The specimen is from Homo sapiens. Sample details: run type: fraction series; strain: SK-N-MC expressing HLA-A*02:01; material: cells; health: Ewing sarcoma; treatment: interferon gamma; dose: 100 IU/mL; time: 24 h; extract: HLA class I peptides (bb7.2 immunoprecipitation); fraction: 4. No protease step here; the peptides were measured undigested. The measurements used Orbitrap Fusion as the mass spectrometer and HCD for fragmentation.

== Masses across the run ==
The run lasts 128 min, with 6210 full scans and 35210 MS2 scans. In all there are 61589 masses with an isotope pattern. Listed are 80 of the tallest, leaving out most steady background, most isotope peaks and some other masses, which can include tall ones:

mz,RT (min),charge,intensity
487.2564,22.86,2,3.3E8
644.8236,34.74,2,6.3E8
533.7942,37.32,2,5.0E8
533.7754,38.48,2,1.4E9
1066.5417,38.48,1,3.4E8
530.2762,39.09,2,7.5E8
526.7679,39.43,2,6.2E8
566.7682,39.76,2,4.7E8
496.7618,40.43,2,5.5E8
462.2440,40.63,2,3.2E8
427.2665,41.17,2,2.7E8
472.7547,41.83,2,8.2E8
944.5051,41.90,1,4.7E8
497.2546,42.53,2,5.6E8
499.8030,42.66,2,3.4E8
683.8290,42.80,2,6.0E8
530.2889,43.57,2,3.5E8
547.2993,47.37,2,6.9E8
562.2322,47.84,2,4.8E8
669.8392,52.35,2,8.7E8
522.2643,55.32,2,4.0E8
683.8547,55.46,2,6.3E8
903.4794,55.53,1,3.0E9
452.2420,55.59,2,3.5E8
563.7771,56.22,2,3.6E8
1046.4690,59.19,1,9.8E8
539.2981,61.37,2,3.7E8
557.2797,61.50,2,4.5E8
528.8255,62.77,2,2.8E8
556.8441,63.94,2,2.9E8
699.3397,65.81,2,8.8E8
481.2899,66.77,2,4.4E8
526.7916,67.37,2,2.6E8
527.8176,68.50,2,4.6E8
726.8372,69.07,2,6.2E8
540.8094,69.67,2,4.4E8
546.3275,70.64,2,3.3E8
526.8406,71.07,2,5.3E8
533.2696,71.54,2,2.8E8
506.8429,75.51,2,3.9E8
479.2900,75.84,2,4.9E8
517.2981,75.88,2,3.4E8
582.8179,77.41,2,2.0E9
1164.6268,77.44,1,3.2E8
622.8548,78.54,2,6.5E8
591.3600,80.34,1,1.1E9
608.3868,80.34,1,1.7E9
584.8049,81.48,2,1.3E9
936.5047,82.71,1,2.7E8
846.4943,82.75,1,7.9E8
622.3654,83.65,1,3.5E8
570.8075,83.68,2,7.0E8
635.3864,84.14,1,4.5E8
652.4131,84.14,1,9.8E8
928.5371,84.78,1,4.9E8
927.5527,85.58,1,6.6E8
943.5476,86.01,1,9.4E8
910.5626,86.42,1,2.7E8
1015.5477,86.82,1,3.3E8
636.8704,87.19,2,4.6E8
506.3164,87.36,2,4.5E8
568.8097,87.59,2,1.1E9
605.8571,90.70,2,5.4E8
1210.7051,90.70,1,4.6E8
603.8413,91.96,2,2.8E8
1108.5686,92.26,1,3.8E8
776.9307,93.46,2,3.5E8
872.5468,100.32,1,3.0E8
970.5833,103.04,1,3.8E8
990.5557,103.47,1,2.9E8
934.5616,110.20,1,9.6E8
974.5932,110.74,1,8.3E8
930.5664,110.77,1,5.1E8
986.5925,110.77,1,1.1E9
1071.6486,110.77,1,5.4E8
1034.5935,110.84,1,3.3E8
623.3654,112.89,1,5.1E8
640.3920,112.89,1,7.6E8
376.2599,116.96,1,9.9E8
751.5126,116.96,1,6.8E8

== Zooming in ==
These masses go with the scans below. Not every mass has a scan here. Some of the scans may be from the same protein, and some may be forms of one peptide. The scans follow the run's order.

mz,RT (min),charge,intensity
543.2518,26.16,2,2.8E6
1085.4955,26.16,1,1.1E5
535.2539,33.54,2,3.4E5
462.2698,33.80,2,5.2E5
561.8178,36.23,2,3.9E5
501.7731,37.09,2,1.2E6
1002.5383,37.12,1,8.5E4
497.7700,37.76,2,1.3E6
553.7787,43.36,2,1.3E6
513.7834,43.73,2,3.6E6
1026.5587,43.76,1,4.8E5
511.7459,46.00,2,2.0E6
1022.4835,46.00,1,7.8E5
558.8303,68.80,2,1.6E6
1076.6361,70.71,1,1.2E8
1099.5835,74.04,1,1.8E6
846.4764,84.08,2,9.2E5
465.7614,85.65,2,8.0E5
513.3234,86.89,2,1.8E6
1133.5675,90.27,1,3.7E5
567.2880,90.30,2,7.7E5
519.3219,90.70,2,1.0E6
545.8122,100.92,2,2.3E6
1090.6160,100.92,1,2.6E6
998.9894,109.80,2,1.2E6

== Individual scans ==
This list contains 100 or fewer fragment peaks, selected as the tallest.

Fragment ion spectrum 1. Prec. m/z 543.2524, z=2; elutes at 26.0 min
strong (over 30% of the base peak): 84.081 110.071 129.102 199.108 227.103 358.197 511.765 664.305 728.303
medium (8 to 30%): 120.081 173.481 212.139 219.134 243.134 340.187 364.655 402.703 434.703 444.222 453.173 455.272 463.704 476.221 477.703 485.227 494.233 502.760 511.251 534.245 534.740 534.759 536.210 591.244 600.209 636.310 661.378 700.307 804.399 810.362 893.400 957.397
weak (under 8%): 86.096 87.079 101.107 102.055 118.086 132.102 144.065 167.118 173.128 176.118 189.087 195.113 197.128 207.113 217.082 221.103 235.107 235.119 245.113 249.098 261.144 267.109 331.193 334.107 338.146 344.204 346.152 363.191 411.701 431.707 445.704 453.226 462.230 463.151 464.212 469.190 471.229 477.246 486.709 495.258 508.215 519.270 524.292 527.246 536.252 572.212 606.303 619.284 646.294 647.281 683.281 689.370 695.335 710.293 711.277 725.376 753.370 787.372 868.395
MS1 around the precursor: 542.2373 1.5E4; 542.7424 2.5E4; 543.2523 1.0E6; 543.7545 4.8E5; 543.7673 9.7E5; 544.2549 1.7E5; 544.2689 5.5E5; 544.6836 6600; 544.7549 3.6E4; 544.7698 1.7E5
Fragment ions: y1 +L at 132.102, y2 +E at 261.144, y3 +P at 358.197, y4 +H at 495.258, y6 +AE at 695.335, y7 +D at 810.362, y8 +M[Oxidation] at 957.397, b5 at 591.244, b6 +H at 728.303, b6^2 at 364.655, b8^2 +PE at 477.703, y2-18 at 243.134, y3-18 at 340.187, y4-18 at 477.246, y8-64 at 893.400, b2-64 at 212.139, b5-64 at 527.246, b6-64 at 664.305, b6-18 at 710.293, b6-17 at 711.277, b8-17^2 at 469.190, a1 at 101.107, a6 at 700.307, prec-64^2 at 511.251, prec-18^2 at 534.245, prec-17^2 at 534.740, internal M[Oxidation]DA at 334.107, internal AEH at 338.146, internal DAEH at 453.173, internal M[Oxidation]DAE at 463.151, imm. K-17 at 84.081, imm. L/I at 86.096, imm. E at 102.055, imm. H at 110.071
Matches:
  KM[Oxidation]DAEHPEL (confident)
Likely co-fragmented peptide: RM[Oxidation]SKSFDTV/2 at m/z 543.77, with y1 at 118.086, y2 at 219.134, b4 at 519.270, b5 at 606.303, b6 at 753.370, b7 at 868.395

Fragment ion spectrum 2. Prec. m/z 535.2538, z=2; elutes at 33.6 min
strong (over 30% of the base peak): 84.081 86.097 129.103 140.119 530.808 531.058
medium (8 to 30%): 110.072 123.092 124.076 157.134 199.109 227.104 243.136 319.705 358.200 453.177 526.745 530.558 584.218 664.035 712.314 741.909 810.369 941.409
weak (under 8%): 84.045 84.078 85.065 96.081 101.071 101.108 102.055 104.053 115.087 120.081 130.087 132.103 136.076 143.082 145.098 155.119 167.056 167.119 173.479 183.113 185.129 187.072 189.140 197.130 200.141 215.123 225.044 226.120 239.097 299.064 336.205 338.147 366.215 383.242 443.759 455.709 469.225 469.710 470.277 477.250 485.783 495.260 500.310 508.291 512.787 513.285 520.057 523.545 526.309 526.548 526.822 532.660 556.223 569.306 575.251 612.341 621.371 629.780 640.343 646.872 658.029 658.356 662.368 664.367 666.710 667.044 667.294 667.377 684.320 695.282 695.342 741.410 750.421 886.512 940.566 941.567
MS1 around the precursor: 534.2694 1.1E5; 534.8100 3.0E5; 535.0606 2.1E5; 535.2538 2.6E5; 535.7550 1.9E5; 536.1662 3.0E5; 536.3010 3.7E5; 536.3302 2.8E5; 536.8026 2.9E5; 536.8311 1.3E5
Compared with scan 1, this peptide measures about 16.00 Da lighter. Shared peaks include that scan's y1, y3, y4, y6 and y7. Moved by the same mass, divided by the ion's charge: that scan's b5 to 575.251, b6 to 712.314, b8^2 to 469.710, y8 to 941.409.
Fragment ions: y1 +L at 132.103, y3 +PE at 358.200, y4 +H at 495.260, y6 +AE at 695.342, y7 +D at 810.369, y8 +M at 941.409, b5 at 575.251, b6 +H at 712.314, b8^2 +PE at 469.710, y2-18 at 243.136, y4-18 at 477.250, b6-17 at 695.282, a1 at 101.108, a6 at 684.320, prec-17^2 at 526.745, internal AEH at 338.147, internal DAEH at 453.177, imm. E-18 at 84.045, imm. K-17 at 84.081, imm. L/I at 86.097, imm. E at 102.055, imm. M at 104.053, imm. H at 110.072
Matches:
  KMDAEHPEL (confident)

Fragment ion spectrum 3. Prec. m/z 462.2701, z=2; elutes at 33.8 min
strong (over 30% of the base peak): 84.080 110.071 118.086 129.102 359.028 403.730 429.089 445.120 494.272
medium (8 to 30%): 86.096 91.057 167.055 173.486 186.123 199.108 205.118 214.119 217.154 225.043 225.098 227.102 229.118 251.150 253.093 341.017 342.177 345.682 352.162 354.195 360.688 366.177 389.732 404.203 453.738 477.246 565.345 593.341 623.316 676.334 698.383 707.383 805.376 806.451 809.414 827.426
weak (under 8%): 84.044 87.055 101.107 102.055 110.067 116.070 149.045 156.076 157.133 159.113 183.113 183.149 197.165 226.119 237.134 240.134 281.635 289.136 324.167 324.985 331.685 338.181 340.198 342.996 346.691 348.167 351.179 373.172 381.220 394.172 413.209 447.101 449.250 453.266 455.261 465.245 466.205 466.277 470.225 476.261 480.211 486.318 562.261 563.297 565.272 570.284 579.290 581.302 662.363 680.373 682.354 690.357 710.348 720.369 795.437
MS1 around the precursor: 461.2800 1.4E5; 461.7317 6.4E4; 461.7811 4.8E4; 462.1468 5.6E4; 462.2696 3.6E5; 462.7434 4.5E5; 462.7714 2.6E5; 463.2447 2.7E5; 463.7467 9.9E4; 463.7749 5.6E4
Fragment ions: y1 +V at 118.086, y2 +V at 217.154, y6 at 682.354, y7 +L at 795.437, b4 at 494.272, b5 +V at 593.341, b6 +N at 707.383, b6^2 at 354.195, b7 +V at 806.451, b7^2 at 403.730, b4-18 at 476.261, b4-17 at 477.246, b6-17 at 690.357, b6-17^2 at 345.682, a1 at 101.107, a4 at 466.277, a5 at 565.345, prec-18^2 at 453.266, internal HVN at 351.179, internal DHV at 352.162, internal LDH at 366.177, internal LDHV at 465.245, internal DHVN at 466.205, imm. K-17 at 84.080, imm. L/I at 86.096, imm. N at 87.055, imm. H at 110.071
Matches:
  KLDHVNVV (confident)

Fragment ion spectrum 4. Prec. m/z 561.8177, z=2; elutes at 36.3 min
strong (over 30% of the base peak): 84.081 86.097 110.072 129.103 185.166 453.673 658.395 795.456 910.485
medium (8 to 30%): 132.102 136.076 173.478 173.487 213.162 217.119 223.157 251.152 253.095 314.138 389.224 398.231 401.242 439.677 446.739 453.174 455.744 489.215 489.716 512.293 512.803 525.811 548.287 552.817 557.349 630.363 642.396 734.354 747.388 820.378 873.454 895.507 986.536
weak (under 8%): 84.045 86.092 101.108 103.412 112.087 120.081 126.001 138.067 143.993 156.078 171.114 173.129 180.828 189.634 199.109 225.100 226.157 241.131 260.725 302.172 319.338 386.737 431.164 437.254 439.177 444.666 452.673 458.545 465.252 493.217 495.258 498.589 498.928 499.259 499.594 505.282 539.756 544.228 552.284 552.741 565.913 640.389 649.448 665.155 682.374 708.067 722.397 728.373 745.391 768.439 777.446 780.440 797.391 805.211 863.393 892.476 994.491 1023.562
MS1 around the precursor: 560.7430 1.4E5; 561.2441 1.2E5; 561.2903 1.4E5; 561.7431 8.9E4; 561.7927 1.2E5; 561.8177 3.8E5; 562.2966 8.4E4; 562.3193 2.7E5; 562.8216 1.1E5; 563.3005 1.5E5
Fragment ions: y1 +L at 132.102, y4 +PTA at 401.242, y5 +R at 557.349, y6 +T at 658.395, y7 +H at 795.456, y7^2 at 398.231, y8 +D at 910.485, y8^2 at 455.744, y9 +L at 1023.562, y9^2 at 512.293, b2 +VL at 213.162, b4 +DH at 465.252, b6 +TR at 722.397, y6-18 at 640.389, y7-18 at 777.446, y7-18^2 at 389.224, y8-18 at 892.476, y8-18^2 at 446.739, b5-18 at 548.287, a2 at 185.166, a4 at 437.254, prec-18^2 at 552.817, imm. L/I at 86.097, imm. H at 110.072, imm. R-17 at 112.087
Matches:
  VLDHTRPTAL (confident)

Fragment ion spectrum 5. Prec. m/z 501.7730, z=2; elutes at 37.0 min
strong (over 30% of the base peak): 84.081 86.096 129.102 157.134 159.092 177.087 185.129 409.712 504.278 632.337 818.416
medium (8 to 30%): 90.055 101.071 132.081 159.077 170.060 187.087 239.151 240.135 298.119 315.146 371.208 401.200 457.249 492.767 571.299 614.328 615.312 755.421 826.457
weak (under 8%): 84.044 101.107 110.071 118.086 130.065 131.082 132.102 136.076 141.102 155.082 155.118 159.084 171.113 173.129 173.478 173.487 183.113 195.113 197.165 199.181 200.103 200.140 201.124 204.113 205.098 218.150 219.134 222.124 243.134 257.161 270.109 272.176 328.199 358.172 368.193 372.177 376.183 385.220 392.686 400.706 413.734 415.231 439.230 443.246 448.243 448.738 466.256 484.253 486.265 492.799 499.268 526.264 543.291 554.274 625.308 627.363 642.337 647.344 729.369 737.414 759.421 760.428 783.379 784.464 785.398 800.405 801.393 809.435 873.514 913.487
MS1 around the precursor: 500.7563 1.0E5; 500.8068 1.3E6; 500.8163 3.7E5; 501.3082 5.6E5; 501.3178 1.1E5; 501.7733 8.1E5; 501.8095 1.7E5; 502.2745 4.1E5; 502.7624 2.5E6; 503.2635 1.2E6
Fragment ions: y1 +A at 90.055, y2 +S at 177.087, y4 +QA at 376.183, y5 +K at 504.278, y6 +Q at 632.337, y7 +W at 818.416, y7^2 at 409.712, y8^2 +L at 466.256, b2 +AL at 185.129, b3 +W at 371.208, b4 +Q at 499.268, b5 +K at 627.363, b6 +Q at 755.421, b7 +A at 826.457, b7^2 at 413.734, b8 +S at 913.487, b8^2 at 457.249, y2-18 at 159.077, y4-18 at 358.172, y5-18 at 486.265, y6-18 at 614.328, y6-17 at 615.312, y7-18 at 800.405, y7-17 at 801.393, y7-18^2 at 400.706, y7-17^2 at 401.200, b6-18 at 737.414, b7-17 at 809.435, b8-18^2 at 448.243, b8-17^2 at 448.738, a2 at 157.134, prec-18^2 at 492.767, internal QA at 200.103, internal QK at 257.161, internal WQ at 315.146, internal KQA at 328.199, internal QKQ at 385.220, internal KQAS at 415.231, internal WQKQ at 571.299, imm. Q-17 at 84.044, imm. K-17 at 84.081, imm. L/I at 86.096, imm. Q at 101.071, imm. K at 101.107, imm. W at 159.092
Matches:
  ALWQKQASA (confident)

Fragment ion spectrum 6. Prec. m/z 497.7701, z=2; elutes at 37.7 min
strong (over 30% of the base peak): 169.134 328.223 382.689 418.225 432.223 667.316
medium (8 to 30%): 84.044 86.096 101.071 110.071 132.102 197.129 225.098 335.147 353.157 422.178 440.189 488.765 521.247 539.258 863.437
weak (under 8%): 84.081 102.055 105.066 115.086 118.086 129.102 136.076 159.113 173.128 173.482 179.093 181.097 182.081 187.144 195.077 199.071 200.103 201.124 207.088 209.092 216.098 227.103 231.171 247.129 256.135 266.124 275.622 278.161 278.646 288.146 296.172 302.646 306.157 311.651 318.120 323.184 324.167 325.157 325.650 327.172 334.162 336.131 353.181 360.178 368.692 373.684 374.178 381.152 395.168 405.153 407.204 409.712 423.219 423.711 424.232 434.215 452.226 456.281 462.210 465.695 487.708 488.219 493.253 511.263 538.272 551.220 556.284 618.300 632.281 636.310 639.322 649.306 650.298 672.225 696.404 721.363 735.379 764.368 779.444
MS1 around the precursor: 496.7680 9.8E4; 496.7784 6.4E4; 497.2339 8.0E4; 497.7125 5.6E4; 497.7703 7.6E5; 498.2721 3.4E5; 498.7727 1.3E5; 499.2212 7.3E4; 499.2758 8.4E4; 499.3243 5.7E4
Fragment ions: y1 +I at 132.102, y2 +V at 231.171, y3 +P at 328.223, y4 +Q at 456.281, y7 +HSV at 779.444, b2 +SQ at 216.098, b3 +H at 353.157, b4 +S at 440.189, b5 +V at 539.258, b6 +Q at 667.316, b6^2 at 334.162, b7 +P at 764.368, b7^2 at 382.689, b8 +V at 863.437, b8^2 at 432.223, b2-17 at 199.071, b3-18 at 335.147, b3-17 at 336.131, b4-18 at 422.178, b5-18 at 521.247, b6-18 at 649.306, b6-17^2 at 325.650, b7-18^2 at 373.684, b7-17^2 at 374.178, b8-18^2 at 423.219, b8-17^2 at 423.711, a5 at 511.263, a6 at 639.322, prec-18^2 at 488.765, internal PV-28 at 169.134, internal PV at 197.129, internal HS-18 at 207.088, internal HS at 225.098, internal QH at 266.124, internal HSV-18 at 306.157, internal HSV at 324.167, internal QHSV at 452.226, imm. Q-17 at 84.044, imm. L/I at 86.096, imm. Q at 101.071, imm. H at 110.071
Matches:
  SQHSVQPVI (confident)

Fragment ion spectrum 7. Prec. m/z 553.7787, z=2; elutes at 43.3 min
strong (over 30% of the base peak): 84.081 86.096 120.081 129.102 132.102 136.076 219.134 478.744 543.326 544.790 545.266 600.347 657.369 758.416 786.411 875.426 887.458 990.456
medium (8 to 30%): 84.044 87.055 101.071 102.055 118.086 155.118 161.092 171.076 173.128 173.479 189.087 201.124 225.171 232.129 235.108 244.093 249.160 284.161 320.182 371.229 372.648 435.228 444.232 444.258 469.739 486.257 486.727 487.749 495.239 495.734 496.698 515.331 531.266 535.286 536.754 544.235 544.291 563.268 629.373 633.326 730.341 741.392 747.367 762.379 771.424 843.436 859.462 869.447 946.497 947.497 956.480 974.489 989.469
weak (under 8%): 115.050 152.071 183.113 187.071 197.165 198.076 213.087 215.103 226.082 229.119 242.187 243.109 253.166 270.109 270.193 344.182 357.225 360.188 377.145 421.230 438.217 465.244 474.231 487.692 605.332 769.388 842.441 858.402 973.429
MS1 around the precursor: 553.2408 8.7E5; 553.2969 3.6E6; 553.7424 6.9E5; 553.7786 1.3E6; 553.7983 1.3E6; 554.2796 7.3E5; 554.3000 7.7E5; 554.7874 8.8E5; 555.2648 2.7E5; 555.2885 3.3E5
Fragment ions: y1 +V at 118.086, y2 +N at 232.129, y3 +Q at 360.188, y4 +N at 474.231, b2 +KI at 242.187, b3 +E at 371.229, b4 +D at 486.257, b5 +F at 633.326, b6 +N at 747.367, b7 +Q at 875.426, b7^2 at 438.217, b8 +N at 989.469, b8^2 at 495.239, y2-17 at 215.103, b6-17 at 730.341, b7-17 at 858.402, b8-17^2 at 486.727, a5 at 605.332, prec-17^2 at 545.266, internal DFN at 377.145, imm. E-18 at 84.044, imm. K-17 at 84.081, imm. L/I at 86.096, imm. N at 87.055, imm. Q at 101.071, imm. E at 102.055, imm. F at 120.081
Matches:
  KIEDFNQNV (confident)
Likely co-fragmented peptide: RLSSVGGETSL/2 at m/z 553.30, with y1 at 132.102, y2 at 219.134, b2 at 270.193, y3 at 320.182, b3 at 357.225, b4 at 444.258, b5 at 543.326, y6 at 563.268, b6 at 600.347, b7 at 657.369, b8 at 786.411, b9 at 887.458, b10 at 974.489

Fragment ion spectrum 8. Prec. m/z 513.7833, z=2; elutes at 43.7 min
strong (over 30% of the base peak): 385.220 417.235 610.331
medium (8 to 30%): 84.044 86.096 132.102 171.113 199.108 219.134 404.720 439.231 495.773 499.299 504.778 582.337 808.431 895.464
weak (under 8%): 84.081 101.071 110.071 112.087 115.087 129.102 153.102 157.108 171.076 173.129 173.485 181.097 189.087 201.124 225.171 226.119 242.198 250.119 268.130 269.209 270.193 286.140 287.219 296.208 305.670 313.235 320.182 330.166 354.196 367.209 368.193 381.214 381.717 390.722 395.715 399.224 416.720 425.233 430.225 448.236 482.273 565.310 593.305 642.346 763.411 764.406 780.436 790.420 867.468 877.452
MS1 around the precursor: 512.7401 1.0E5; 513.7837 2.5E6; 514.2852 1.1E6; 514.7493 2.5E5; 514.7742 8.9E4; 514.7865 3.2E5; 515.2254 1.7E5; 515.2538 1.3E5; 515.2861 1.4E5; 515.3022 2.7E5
Fragment ions: y1 +L at 132.102, y2 +S at 219.134, y3 +T at 320.182, y4 +P at 417.235, y6 +PQ at 642.346, b2 +RI at 270.193, b3 +D at 385.220, b4 +P at 482.273, b5 +Q at 610.331, b5^2 at 305.670, b6^2 +P at 354.196, b7 +T at 808.431, b7^2 at 404.720, b8 +S at 895.464, b8^2 at 448.236, y2-18 at 201.124, y4-18 at 399.224, b3-18 at 367.209, b3-17 at 368.193, b5-17 at 593.305, b7-18 at 790.420, b7-18^2 at 395.715, b8-18 at 877.452, b8-18^2 at 439.231, a2 at 242.198, a5 at 582.337, a7 at 780.436, a8 at 867.468, prec-18^2 at 504.778, internal TS-18 at 171.076, internal PT-28 at 171.113, internal PT-18 at 181.097, internal TS at 189.087, internal PT at 199.108, internal PQ at 226.119, internal PTS-18 at 268.130, internal PTS at 286.140, imm. Q-17 at 84.044, imm. L/I at 86.096, imm. Q at 101.071, imm. R-17 at 112.087
Matches:
  RIDPQPTSL (confident)

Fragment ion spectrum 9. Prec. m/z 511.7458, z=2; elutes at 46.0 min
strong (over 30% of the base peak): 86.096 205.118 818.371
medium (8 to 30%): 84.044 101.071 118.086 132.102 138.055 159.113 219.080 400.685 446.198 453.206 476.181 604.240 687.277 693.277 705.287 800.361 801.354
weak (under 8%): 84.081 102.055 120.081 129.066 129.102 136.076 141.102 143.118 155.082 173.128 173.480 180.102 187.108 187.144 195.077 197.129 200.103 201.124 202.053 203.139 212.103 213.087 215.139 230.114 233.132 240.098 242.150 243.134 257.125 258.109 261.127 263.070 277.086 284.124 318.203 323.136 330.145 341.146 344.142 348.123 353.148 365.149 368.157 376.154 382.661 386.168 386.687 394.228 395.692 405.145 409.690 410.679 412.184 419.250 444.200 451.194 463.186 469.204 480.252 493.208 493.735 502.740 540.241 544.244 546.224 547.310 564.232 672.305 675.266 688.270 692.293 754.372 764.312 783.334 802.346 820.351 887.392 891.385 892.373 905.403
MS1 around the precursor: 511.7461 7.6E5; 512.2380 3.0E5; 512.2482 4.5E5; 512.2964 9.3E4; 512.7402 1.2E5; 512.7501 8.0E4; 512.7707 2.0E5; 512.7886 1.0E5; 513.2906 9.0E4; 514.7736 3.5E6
Fragment ions: y1 +V at 118.086, y2 +S at 205.118, y3 +I at 318.203, y4 +T at 419.250, y5 +Q at 547.310, b2 +AM[Oxidation] at 219.080, b3 +E at 348.123, b4 +Q at 476.181, b5 +Q at 604.240, b6 +T at 705.287, b7 +I at 818.371, b8 +S at 905.403, y2-18 at 187.108, b2-64 at 155.082, b3-64 at 284.124, b4-64 at 412.184, b5-64 at 540.241, b6-18 at 687.277, b7-64 at 754.372, b7-18 at 800.361, b8-18 at 887.392, prec-18^2 at 502.740, internal IS-28 at 173.128, internal TI-28 at 187.144, internal TI-18 at 197.129, internal IS at 201.124, internal QT-18 at 212.103, internal TI at 215.139, internal QT at 230.114, internal EQ-18 at 240.098, internal QQ at 257.125, internal EQ at 258.109, internal M[Oxidation]E at 277.086, internal EQQ-18 at 368.157, internal EQQ at 386.168, internal M[Oxidation]EQ at 405.145, imm. E-18 at 84.044, imm. L/I at 86.096, imm. Q at 101.071, imm. E at 102.055
Matches:
  AM[Oxidation]EQQTISV (confident)
Likely co-fragmented peptide: IM[Oxidation]DSTEAQL/2 at m/z 512.24, with y1 at 132.102, b2 at 261.127, b3 at 376.154, b4 at 463.186, b5 at 564.232, b6 at 693.277, b7 at 764.312, b8 at 892.373

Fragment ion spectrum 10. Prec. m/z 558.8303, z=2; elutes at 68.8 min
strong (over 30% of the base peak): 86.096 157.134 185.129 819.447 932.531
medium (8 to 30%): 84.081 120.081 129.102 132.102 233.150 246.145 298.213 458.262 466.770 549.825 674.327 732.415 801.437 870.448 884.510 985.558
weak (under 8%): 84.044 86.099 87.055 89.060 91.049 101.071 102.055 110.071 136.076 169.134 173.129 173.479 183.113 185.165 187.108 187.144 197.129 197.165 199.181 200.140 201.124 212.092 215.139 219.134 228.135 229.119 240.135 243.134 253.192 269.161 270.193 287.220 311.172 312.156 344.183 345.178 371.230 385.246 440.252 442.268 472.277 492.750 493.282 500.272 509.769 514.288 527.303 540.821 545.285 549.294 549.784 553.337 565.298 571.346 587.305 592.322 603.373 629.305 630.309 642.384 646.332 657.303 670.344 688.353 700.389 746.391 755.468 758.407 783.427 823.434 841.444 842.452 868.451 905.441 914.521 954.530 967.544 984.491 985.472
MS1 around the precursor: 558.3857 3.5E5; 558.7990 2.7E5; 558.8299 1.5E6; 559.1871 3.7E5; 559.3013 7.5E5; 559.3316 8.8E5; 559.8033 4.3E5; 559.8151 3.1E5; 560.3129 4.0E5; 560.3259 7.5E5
Fragment ions: y1 +L at 132.102, y2 +T at 233.150, y5 +KLE at 603.373, y6 +E at 732.415, y7 +S at 819.447, y8 +I at 932.531, y8^2 at 466.770, b2 +AL at 185.129, b3 +I at 298.213, b4 +S at 385.246, b5 +E at 514.288, b6 +K at 642.384, b7 +L at 755.468, b8 +E at 884.510, b9 +T at 985.558, b9^2 at 493.282, y2-18 at 215.139, y3-18 at 344.183, y7-18 at 801.437, y8-18 at 914.521, b9-18 at 967.544, a2 at 157.134, prec-18^2 at 549.825, internal IS-28 at 173.129, internal IS-18 at 183.113, internal IS at 201.124, internal LE at 243.134, internal SEK at 345.178, internal EKL at 371.230, internal ISEK at 458.262, internal KLET at 472.277, internal EKLE at 500.272, imm. E-18 at 84.044, imm. K-17 at 84.081, imm. L/I at 86.096, imm. E at 102.055
Matches:
  ALISEKLETL (confident)

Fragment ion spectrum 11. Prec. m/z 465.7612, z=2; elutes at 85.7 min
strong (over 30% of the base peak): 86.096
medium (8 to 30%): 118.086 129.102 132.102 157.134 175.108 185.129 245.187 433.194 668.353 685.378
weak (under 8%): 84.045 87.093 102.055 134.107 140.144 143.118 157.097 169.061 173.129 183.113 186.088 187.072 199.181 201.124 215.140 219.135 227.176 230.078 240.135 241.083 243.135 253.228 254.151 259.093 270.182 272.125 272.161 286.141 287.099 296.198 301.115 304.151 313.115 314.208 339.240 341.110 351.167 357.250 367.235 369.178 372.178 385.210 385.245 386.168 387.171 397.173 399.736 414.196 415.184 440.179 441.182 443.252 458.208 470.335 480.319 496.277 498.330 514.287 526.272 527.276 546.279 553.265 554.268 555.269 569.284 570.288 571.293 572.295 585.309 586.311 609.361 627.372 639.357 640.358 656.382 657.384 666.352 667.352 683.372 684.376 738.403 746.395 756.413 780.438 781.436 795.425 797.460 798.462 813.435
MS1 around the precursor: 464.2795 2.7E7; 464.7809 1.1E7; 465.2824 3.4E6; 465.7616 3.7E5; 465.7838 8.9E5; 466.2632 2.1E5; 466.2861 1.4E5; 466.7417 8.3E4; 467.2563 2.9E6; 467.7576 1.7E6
Fragment ions: y1 +V at 118.086, y2 +G at 175.108, y3 +E at 304.151, y4 +E at 433.194, y5 +L at 546.279, y7 +SL at 746.395, b2 +AL at 185.129, b3 +S at 272.161, b4 +L at 385.245, b5 +L at 498.330, b6 +E at 627.372, b7 +E at 756.413, b8 +G at 813.435, y2-18 at 157.097, y3-18 at 286.141, y4-18 at 415.184, b3-18 at 254.151, b4-18 at 367.235, b5-18 at 480.319, b6-18 at 609.361, b7-18 at 738.403, b8-18 at 795.425, a2 at 157.134, a4 at 357.250, a5 at 470.335, internal EG-18 at 169.061, internal LS-28 at 173.129, internal LS-18 at 183.113, internal EG at 187.072, internal LL-28 at 199.181, internal LS at 201.124, internal LE-28 at 215.140, internal LL at 227.176, internal EE-18 at 241.083, internal LE at 243.135, internal EE at 259.093, internal LSL-18 at 296.198, internal LSL at 314.208, internal LEE at 372.178, internal SLLE at 443.252, imm. E-18 at 84.045, imm. L/I at 86.096, imm. E at 102.055
Matches:
  ALSLLEEGV (confident)

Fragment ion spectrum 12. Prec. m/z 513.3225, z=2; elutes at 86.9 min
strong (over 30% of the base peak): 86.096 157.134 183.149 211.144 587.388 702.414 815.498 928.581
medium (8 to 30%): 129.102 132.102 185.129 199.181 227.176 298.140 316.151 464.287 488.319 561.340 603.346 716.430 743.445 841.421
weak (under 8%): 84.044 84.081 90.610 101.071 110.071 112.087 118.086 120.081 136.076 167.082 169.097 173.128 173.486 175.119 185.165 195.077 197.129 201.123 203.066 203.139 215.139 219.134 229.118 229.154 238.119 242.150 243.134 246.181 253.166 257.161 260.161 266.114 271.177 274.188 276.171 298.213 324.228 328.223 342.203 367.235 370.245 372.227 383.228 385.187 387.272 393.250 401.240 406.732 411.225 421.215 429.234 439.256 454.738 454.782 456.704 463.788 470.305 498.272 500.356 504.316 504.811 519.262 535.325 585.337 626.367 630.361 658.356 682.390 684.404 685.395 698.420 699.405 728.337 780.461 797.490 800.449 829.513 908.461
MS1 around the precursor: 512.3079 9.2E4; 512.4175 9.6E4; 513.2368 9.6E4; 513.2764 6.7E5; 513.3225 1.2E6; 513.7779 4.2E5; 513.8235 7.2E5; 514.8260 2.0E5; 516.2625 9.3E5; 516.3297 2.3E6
Fragment ions: y1 +V at 118.086, y2 +R at 274.188, y3 +I at 387.272, y4 +L at 500.356, y5 +S at 587.388, y6 +D at 702.414, y7 +I at 815.498, y8 +L at 928.581, b2 +PL at 211.144, b3 +I at 324.228, b4 +D at 439.256, b8^2 at 454.782, y2-17 at 257.161, y3-17 at 370.245, y6-18 at 684.404, y6-17 at 685.395, y7-18 at 797.490, a2 at 183.149, prec-18^2 at 504.316, prec-17^2 at 504.811, internal SL-28 at 173.128, internal LI-28 at 199.181, internal SL at 201.123, internal DS at 203.066, internal LI at 227.176, internal ID at 229.118, internal IDS-18 at 298.140, internal IDS at 316.151, internal LID at 342.203, internal LIDS at 429.234, imm. L/I at 86.096, imm. R-17 at 112.087
Matches:
  PLIDSLIRV (confident)

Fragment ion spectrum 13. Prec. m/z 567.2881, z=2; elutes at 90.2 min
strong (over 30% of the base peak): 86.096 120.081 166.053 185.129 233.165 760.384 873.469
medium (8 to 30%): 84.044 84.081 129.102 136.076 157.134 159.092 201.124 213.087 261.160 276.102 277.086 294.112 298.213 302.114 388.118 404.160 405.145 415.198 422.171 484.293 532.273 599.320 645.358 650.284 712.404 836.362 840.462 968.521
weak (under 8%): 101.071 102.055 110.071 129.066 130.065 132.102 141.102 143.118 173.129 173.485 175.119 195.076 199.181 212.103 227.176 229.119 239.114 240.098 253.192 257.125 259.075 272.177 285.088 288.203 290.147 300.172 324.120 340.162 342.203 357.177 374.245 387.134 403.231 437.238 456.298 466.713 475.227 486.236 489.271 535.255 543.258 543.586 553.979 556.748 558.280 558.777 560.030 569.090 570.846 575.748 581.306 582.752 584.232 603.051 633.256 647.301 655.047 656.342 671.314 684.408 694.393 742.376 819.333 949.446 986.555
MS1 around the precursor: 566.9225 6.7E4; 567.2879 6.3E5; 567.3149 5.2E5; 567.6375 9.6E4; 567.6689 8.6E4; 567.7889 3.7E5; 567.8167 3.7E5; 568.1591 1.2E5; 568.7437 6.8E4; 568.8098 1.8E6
Fragment ions: y1 +M[Oxidation] at 166.053, y2 +Q at 294.112, y3 +Q at 422.171, y4 +I at 535.255, y5 +D at 650.284, y6 +W at 836.362, y7 +I at 949.446, b2 +AL at 185.129, b3 +I at 298.213, b4 +W at 484.293, b5 +D at 599.320, b6 +I at 712.404, b7 +Q at 840.462, b8 +Q at 968.521, y1-64 at 102.055, y2-18 at 276.102, y2-17 at 277.086, y3-18 at 404.160, y3-17 at 405.145, y5-17 at 633.256, y6-17 at 819.333, b5-18 at 581.306, b6-18 at 694.393, a2 at 157.134, a4 at 456.298, a6 at 684.408, prec-18^2 at 558.280, prec-17^2 at 558.777, internal LI-28 at 199.181, internal DI-28 at 201.124, internal LI at 227.176, internal DI at 229.119, internal QQ at 257.125, internal IW-28 at 272.177, internal IW at 300.172, internal WD at 302.114, internal DIQ at 357.177, internal IWD at 415.198, internal WDIQ at 543.258, imm. Q-17 at 84.044, imm. L/I at 86.096, imm. Q at 101.071, imm. W at 159.092
Matches:
  ALIWDIQQM[Oxidation] (confident)
Likely co-fragmented peptide: FLLDIEDRI/2 at m/z 567.31, with y1 at 132.102, b2 at 261.160, y2 at 288.203, b3 at 374.245, y3 at 403.231, b4 at 489.271, y4 at 532.273, y5 at 645.358, y6 at 760.384, y7 at 873.469, y8 at 986.555

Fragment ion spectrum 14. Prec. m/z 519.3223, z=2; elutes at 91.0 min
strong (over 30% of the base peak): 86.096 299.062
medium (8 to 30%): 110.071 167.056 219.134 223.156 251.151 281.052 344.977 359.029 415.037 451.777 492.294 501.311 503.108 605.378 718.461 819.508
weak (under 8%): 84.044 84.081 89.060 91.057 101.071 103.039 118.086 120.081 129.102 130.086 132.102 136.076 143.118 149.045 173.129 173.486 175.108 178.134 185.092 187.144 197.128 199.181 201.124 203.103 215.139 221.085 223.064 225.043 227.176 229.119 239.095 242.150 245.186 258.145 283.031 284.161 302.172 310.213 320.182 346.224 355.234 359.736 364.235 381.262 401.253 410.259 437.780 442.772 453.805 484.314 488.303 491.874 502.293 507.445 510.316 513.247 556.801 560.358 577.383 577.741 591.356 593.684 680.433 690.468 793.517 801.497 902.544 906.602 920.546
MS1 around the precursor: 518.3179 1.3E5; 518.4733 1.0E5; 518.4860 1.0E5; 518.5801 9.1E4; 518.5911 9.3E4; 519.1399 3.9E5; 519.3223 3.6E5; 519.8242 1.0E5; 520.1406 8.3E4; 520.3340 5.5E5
Fragment ions: y1 +V at 118.086, y2 +T at 219.134, y3 +T at 320.182, b2 +HI at 251.151, b3 +L at 364.235, b4 +Q at 492.294, b5 +L at 605.378, b6 +L at 718.461, b6^2 at 359.736, b7 +T at 819.508, b7^2 at 410.259, y2-18 at 201.124, y3-18 at 302.172, b3-18 at 346.224, b7-18 at 801.497, b7-18^2 at 401.253, b8-18 at 902.544, b8-18^2 at 451.777, a2 at 223.156, a5 at 577.383, a6 at 690.468, prec-18^2 at 510.316, internal ILQ at 355.234, imm. Q-17 at 84.044, imm. L/I at 86.096, imm. Q at 101.071, imm. H at 110.071
Matches:
  HILQLLTTV (confident)

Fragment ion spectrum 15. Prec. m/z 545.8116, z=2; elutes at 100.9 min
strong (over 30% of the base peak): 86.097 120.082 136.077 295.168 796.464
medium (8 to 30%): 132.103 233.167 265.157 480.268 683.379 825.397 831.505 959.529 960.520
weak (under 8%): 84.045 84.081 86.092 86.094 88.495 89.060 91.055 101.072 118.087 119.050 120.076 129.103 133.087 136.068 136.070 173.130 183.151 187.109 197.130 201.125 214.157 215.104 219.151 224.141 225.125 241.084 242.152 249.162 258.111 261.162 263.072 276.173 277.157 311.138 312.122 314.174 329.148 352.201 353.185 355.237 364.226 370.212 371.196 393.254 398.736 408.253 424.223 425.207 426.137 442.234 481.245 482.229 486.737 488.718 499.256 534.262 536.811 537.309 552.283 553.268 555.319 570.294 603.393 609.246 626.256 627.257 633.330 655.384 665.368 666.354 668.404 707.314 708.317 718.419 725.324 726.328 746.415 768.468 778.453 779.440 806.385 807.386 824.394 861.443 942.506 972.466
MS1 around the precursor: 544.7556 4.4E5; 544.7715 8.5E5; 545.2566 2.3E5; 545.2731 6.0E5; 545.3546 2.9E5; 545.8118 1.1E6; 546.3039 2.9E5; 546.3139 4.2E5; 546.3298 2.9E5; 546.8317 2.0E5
Fragment ions: y1 +L at 132.103, y2 +Y at 295.168, y3 +L at 408.253, b2 +QL at 242.152, b3 +Q at 370.212, b4 +E at 499.256, b5 +A at 570.294, b6 +L at 683.379, b7 +L at 796.464, b8 +Y at 959.529, y2-18 at 277.157, b2-18 at 224.141, b2-17 at 225.125, b3-18 at 352.201, b3-17 at 353.185, b4-18 at 481.245, b4-17 at 482.229, b5-18 at 552.283, b5-17 at 553.268, b6-18 at 665.368, b6-17 at 666.354, b7-18 at 778.453, b7-17 at 779.440, b8-17 at 942.506, a1 at 101.072, a2 at 214.157, a6 at 655.384, a7 at 768.468, prec-18^2 at 536.811, internal QE at 258.111, internal QEA-18 at 311.138, internal EAL at 314.174, internal QEA at 329.148, internal LQE at 371.196, internal LQEA at 442.234, imm. E-18 at 84.045, imm. L/I at 86.097, imm. Y at 136.077
Matches:
  QLQEALLYL (confident)
Likely co-fragmented peptide: SIM[Oxidation]DYVVFV/2 at m/z 544.77, with y1 at 118.087, b2 at 201.125, y2 at 265.157, y3 at 364.226, b5 at 626.256, b6 at 725.324, b7 at 824.394

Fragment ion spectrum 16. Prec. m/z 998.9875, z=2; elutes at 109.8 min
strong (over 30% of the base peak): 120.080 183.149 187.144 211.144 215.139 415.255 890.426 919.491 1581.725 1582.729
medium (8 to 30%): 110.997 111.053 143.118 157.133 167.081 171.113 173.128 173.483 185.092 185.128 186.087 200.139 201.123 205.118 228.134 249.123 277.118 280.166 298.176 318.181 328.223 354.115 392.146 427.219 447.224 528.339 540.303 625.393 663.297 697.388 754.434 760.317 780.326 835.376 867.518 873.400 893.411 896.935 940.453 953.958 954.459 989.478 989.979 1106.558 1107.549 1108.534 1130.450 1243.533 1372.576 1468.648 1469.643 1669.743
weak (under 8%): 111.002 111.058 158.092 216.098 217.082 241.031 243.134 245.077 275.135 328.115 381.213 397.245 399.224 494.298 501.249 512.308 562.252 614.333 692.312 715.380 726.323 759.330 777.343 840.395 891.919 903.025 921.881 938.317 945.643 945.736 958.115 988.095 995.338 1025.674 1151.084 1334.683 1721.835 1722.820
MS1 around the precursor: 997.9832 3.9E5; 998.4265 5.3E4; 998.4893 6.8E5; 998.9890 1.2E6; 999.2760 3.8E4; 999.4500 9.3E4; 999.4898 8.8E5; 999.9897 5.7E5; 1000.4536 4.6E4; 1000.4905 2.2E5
Fragment ions: no ion series assigned
Matches: unknown

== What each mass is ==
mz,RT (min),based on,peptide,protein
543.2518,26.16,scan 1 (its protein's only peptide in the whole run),KM[Oxidation]DAEHPEL,SCRN1 (rests on one peptide)
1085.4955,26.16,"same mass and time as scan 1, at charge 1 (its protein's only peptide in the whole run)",KM[Oxidation]DAEHPEL,SCRN1 (rests on one peptide)
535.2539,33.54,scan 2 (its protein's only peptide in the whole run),KMDAEHPEL,SCRN1 (rests on one peptide)
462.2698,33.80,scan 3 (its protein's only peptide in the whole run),KLDHVNVV,CAMKK1 (rests on one peptide)
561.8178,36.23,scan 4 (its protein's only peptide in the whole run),VLDHTRPTAL,KDM4B (rests on one peptide)
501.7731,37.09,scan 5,ALWQKQASA,SREBF2
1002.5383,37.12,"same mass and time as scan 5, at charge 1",ALWQKQASA,SREBF2
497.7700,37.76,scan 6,SQHSVQPVI,ZFHX4
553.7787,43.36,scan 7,KIEDFNQNV,SREBF2
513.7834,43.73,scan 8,RIDPQPTSL,ZFHX4
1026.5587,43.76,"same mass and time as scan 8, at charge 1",RIDPQPTSL,ZFHX4
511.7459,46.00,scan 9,AM[Oxidation]EQQTISV,MCM9
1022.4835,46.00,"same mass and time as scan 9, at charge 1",AM[Oxidation]EQQTISV,MCM9
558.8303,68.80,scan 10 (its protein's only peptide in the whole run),ALISEKLETL,DNAJC10 (rests on one peptide)
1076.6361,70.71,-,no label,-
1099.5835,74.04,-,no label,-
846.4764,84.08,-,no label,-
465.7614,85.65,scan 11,ALSLLEEGV,NUP205
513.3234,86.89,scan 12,PLIDSLIRV,SAAL1
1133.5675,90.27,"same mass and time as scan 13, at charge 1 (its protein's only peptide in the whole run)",ALIWDIQQM[Oxidation],DCAF7 (rests on one peptide)
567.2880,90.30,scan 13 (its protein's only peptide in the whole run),ALIWDIQQM[Oxidation],DCAF7 (rests on one peptide)
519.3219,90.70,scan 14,HILQLLTTV,SAAL1
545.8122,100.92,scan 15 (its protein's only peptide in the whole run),QLQEALLYL,DCP1B (rests on one peptide)
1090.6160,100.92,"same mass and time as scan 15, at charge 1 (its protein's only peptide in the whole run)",QLQEALLYL,DCP1B (rests on one peptide)
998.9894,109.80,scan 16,no label,-

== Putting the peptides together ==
- Scans 5 and 7: 2 peptides of Sterol regulatory element-binding protein 2 (SREBF2, Q12772). These scans cover residues 420-428 and 985-993 of its 1141 residues.
- Scans 6 and 8: 2 peptides of Zinc finger homeobox protein 4 (ZFHX4, Q86UP3). These scans cover residues 1193-1201 and 2162-2170 of its 3567 residues.
- Scans 12 and 14: 2 peptides of Protein SAAL1 (SAAL1, Q96ER3). These scans cover residues 269-277 and 351-359 of its 474 residues.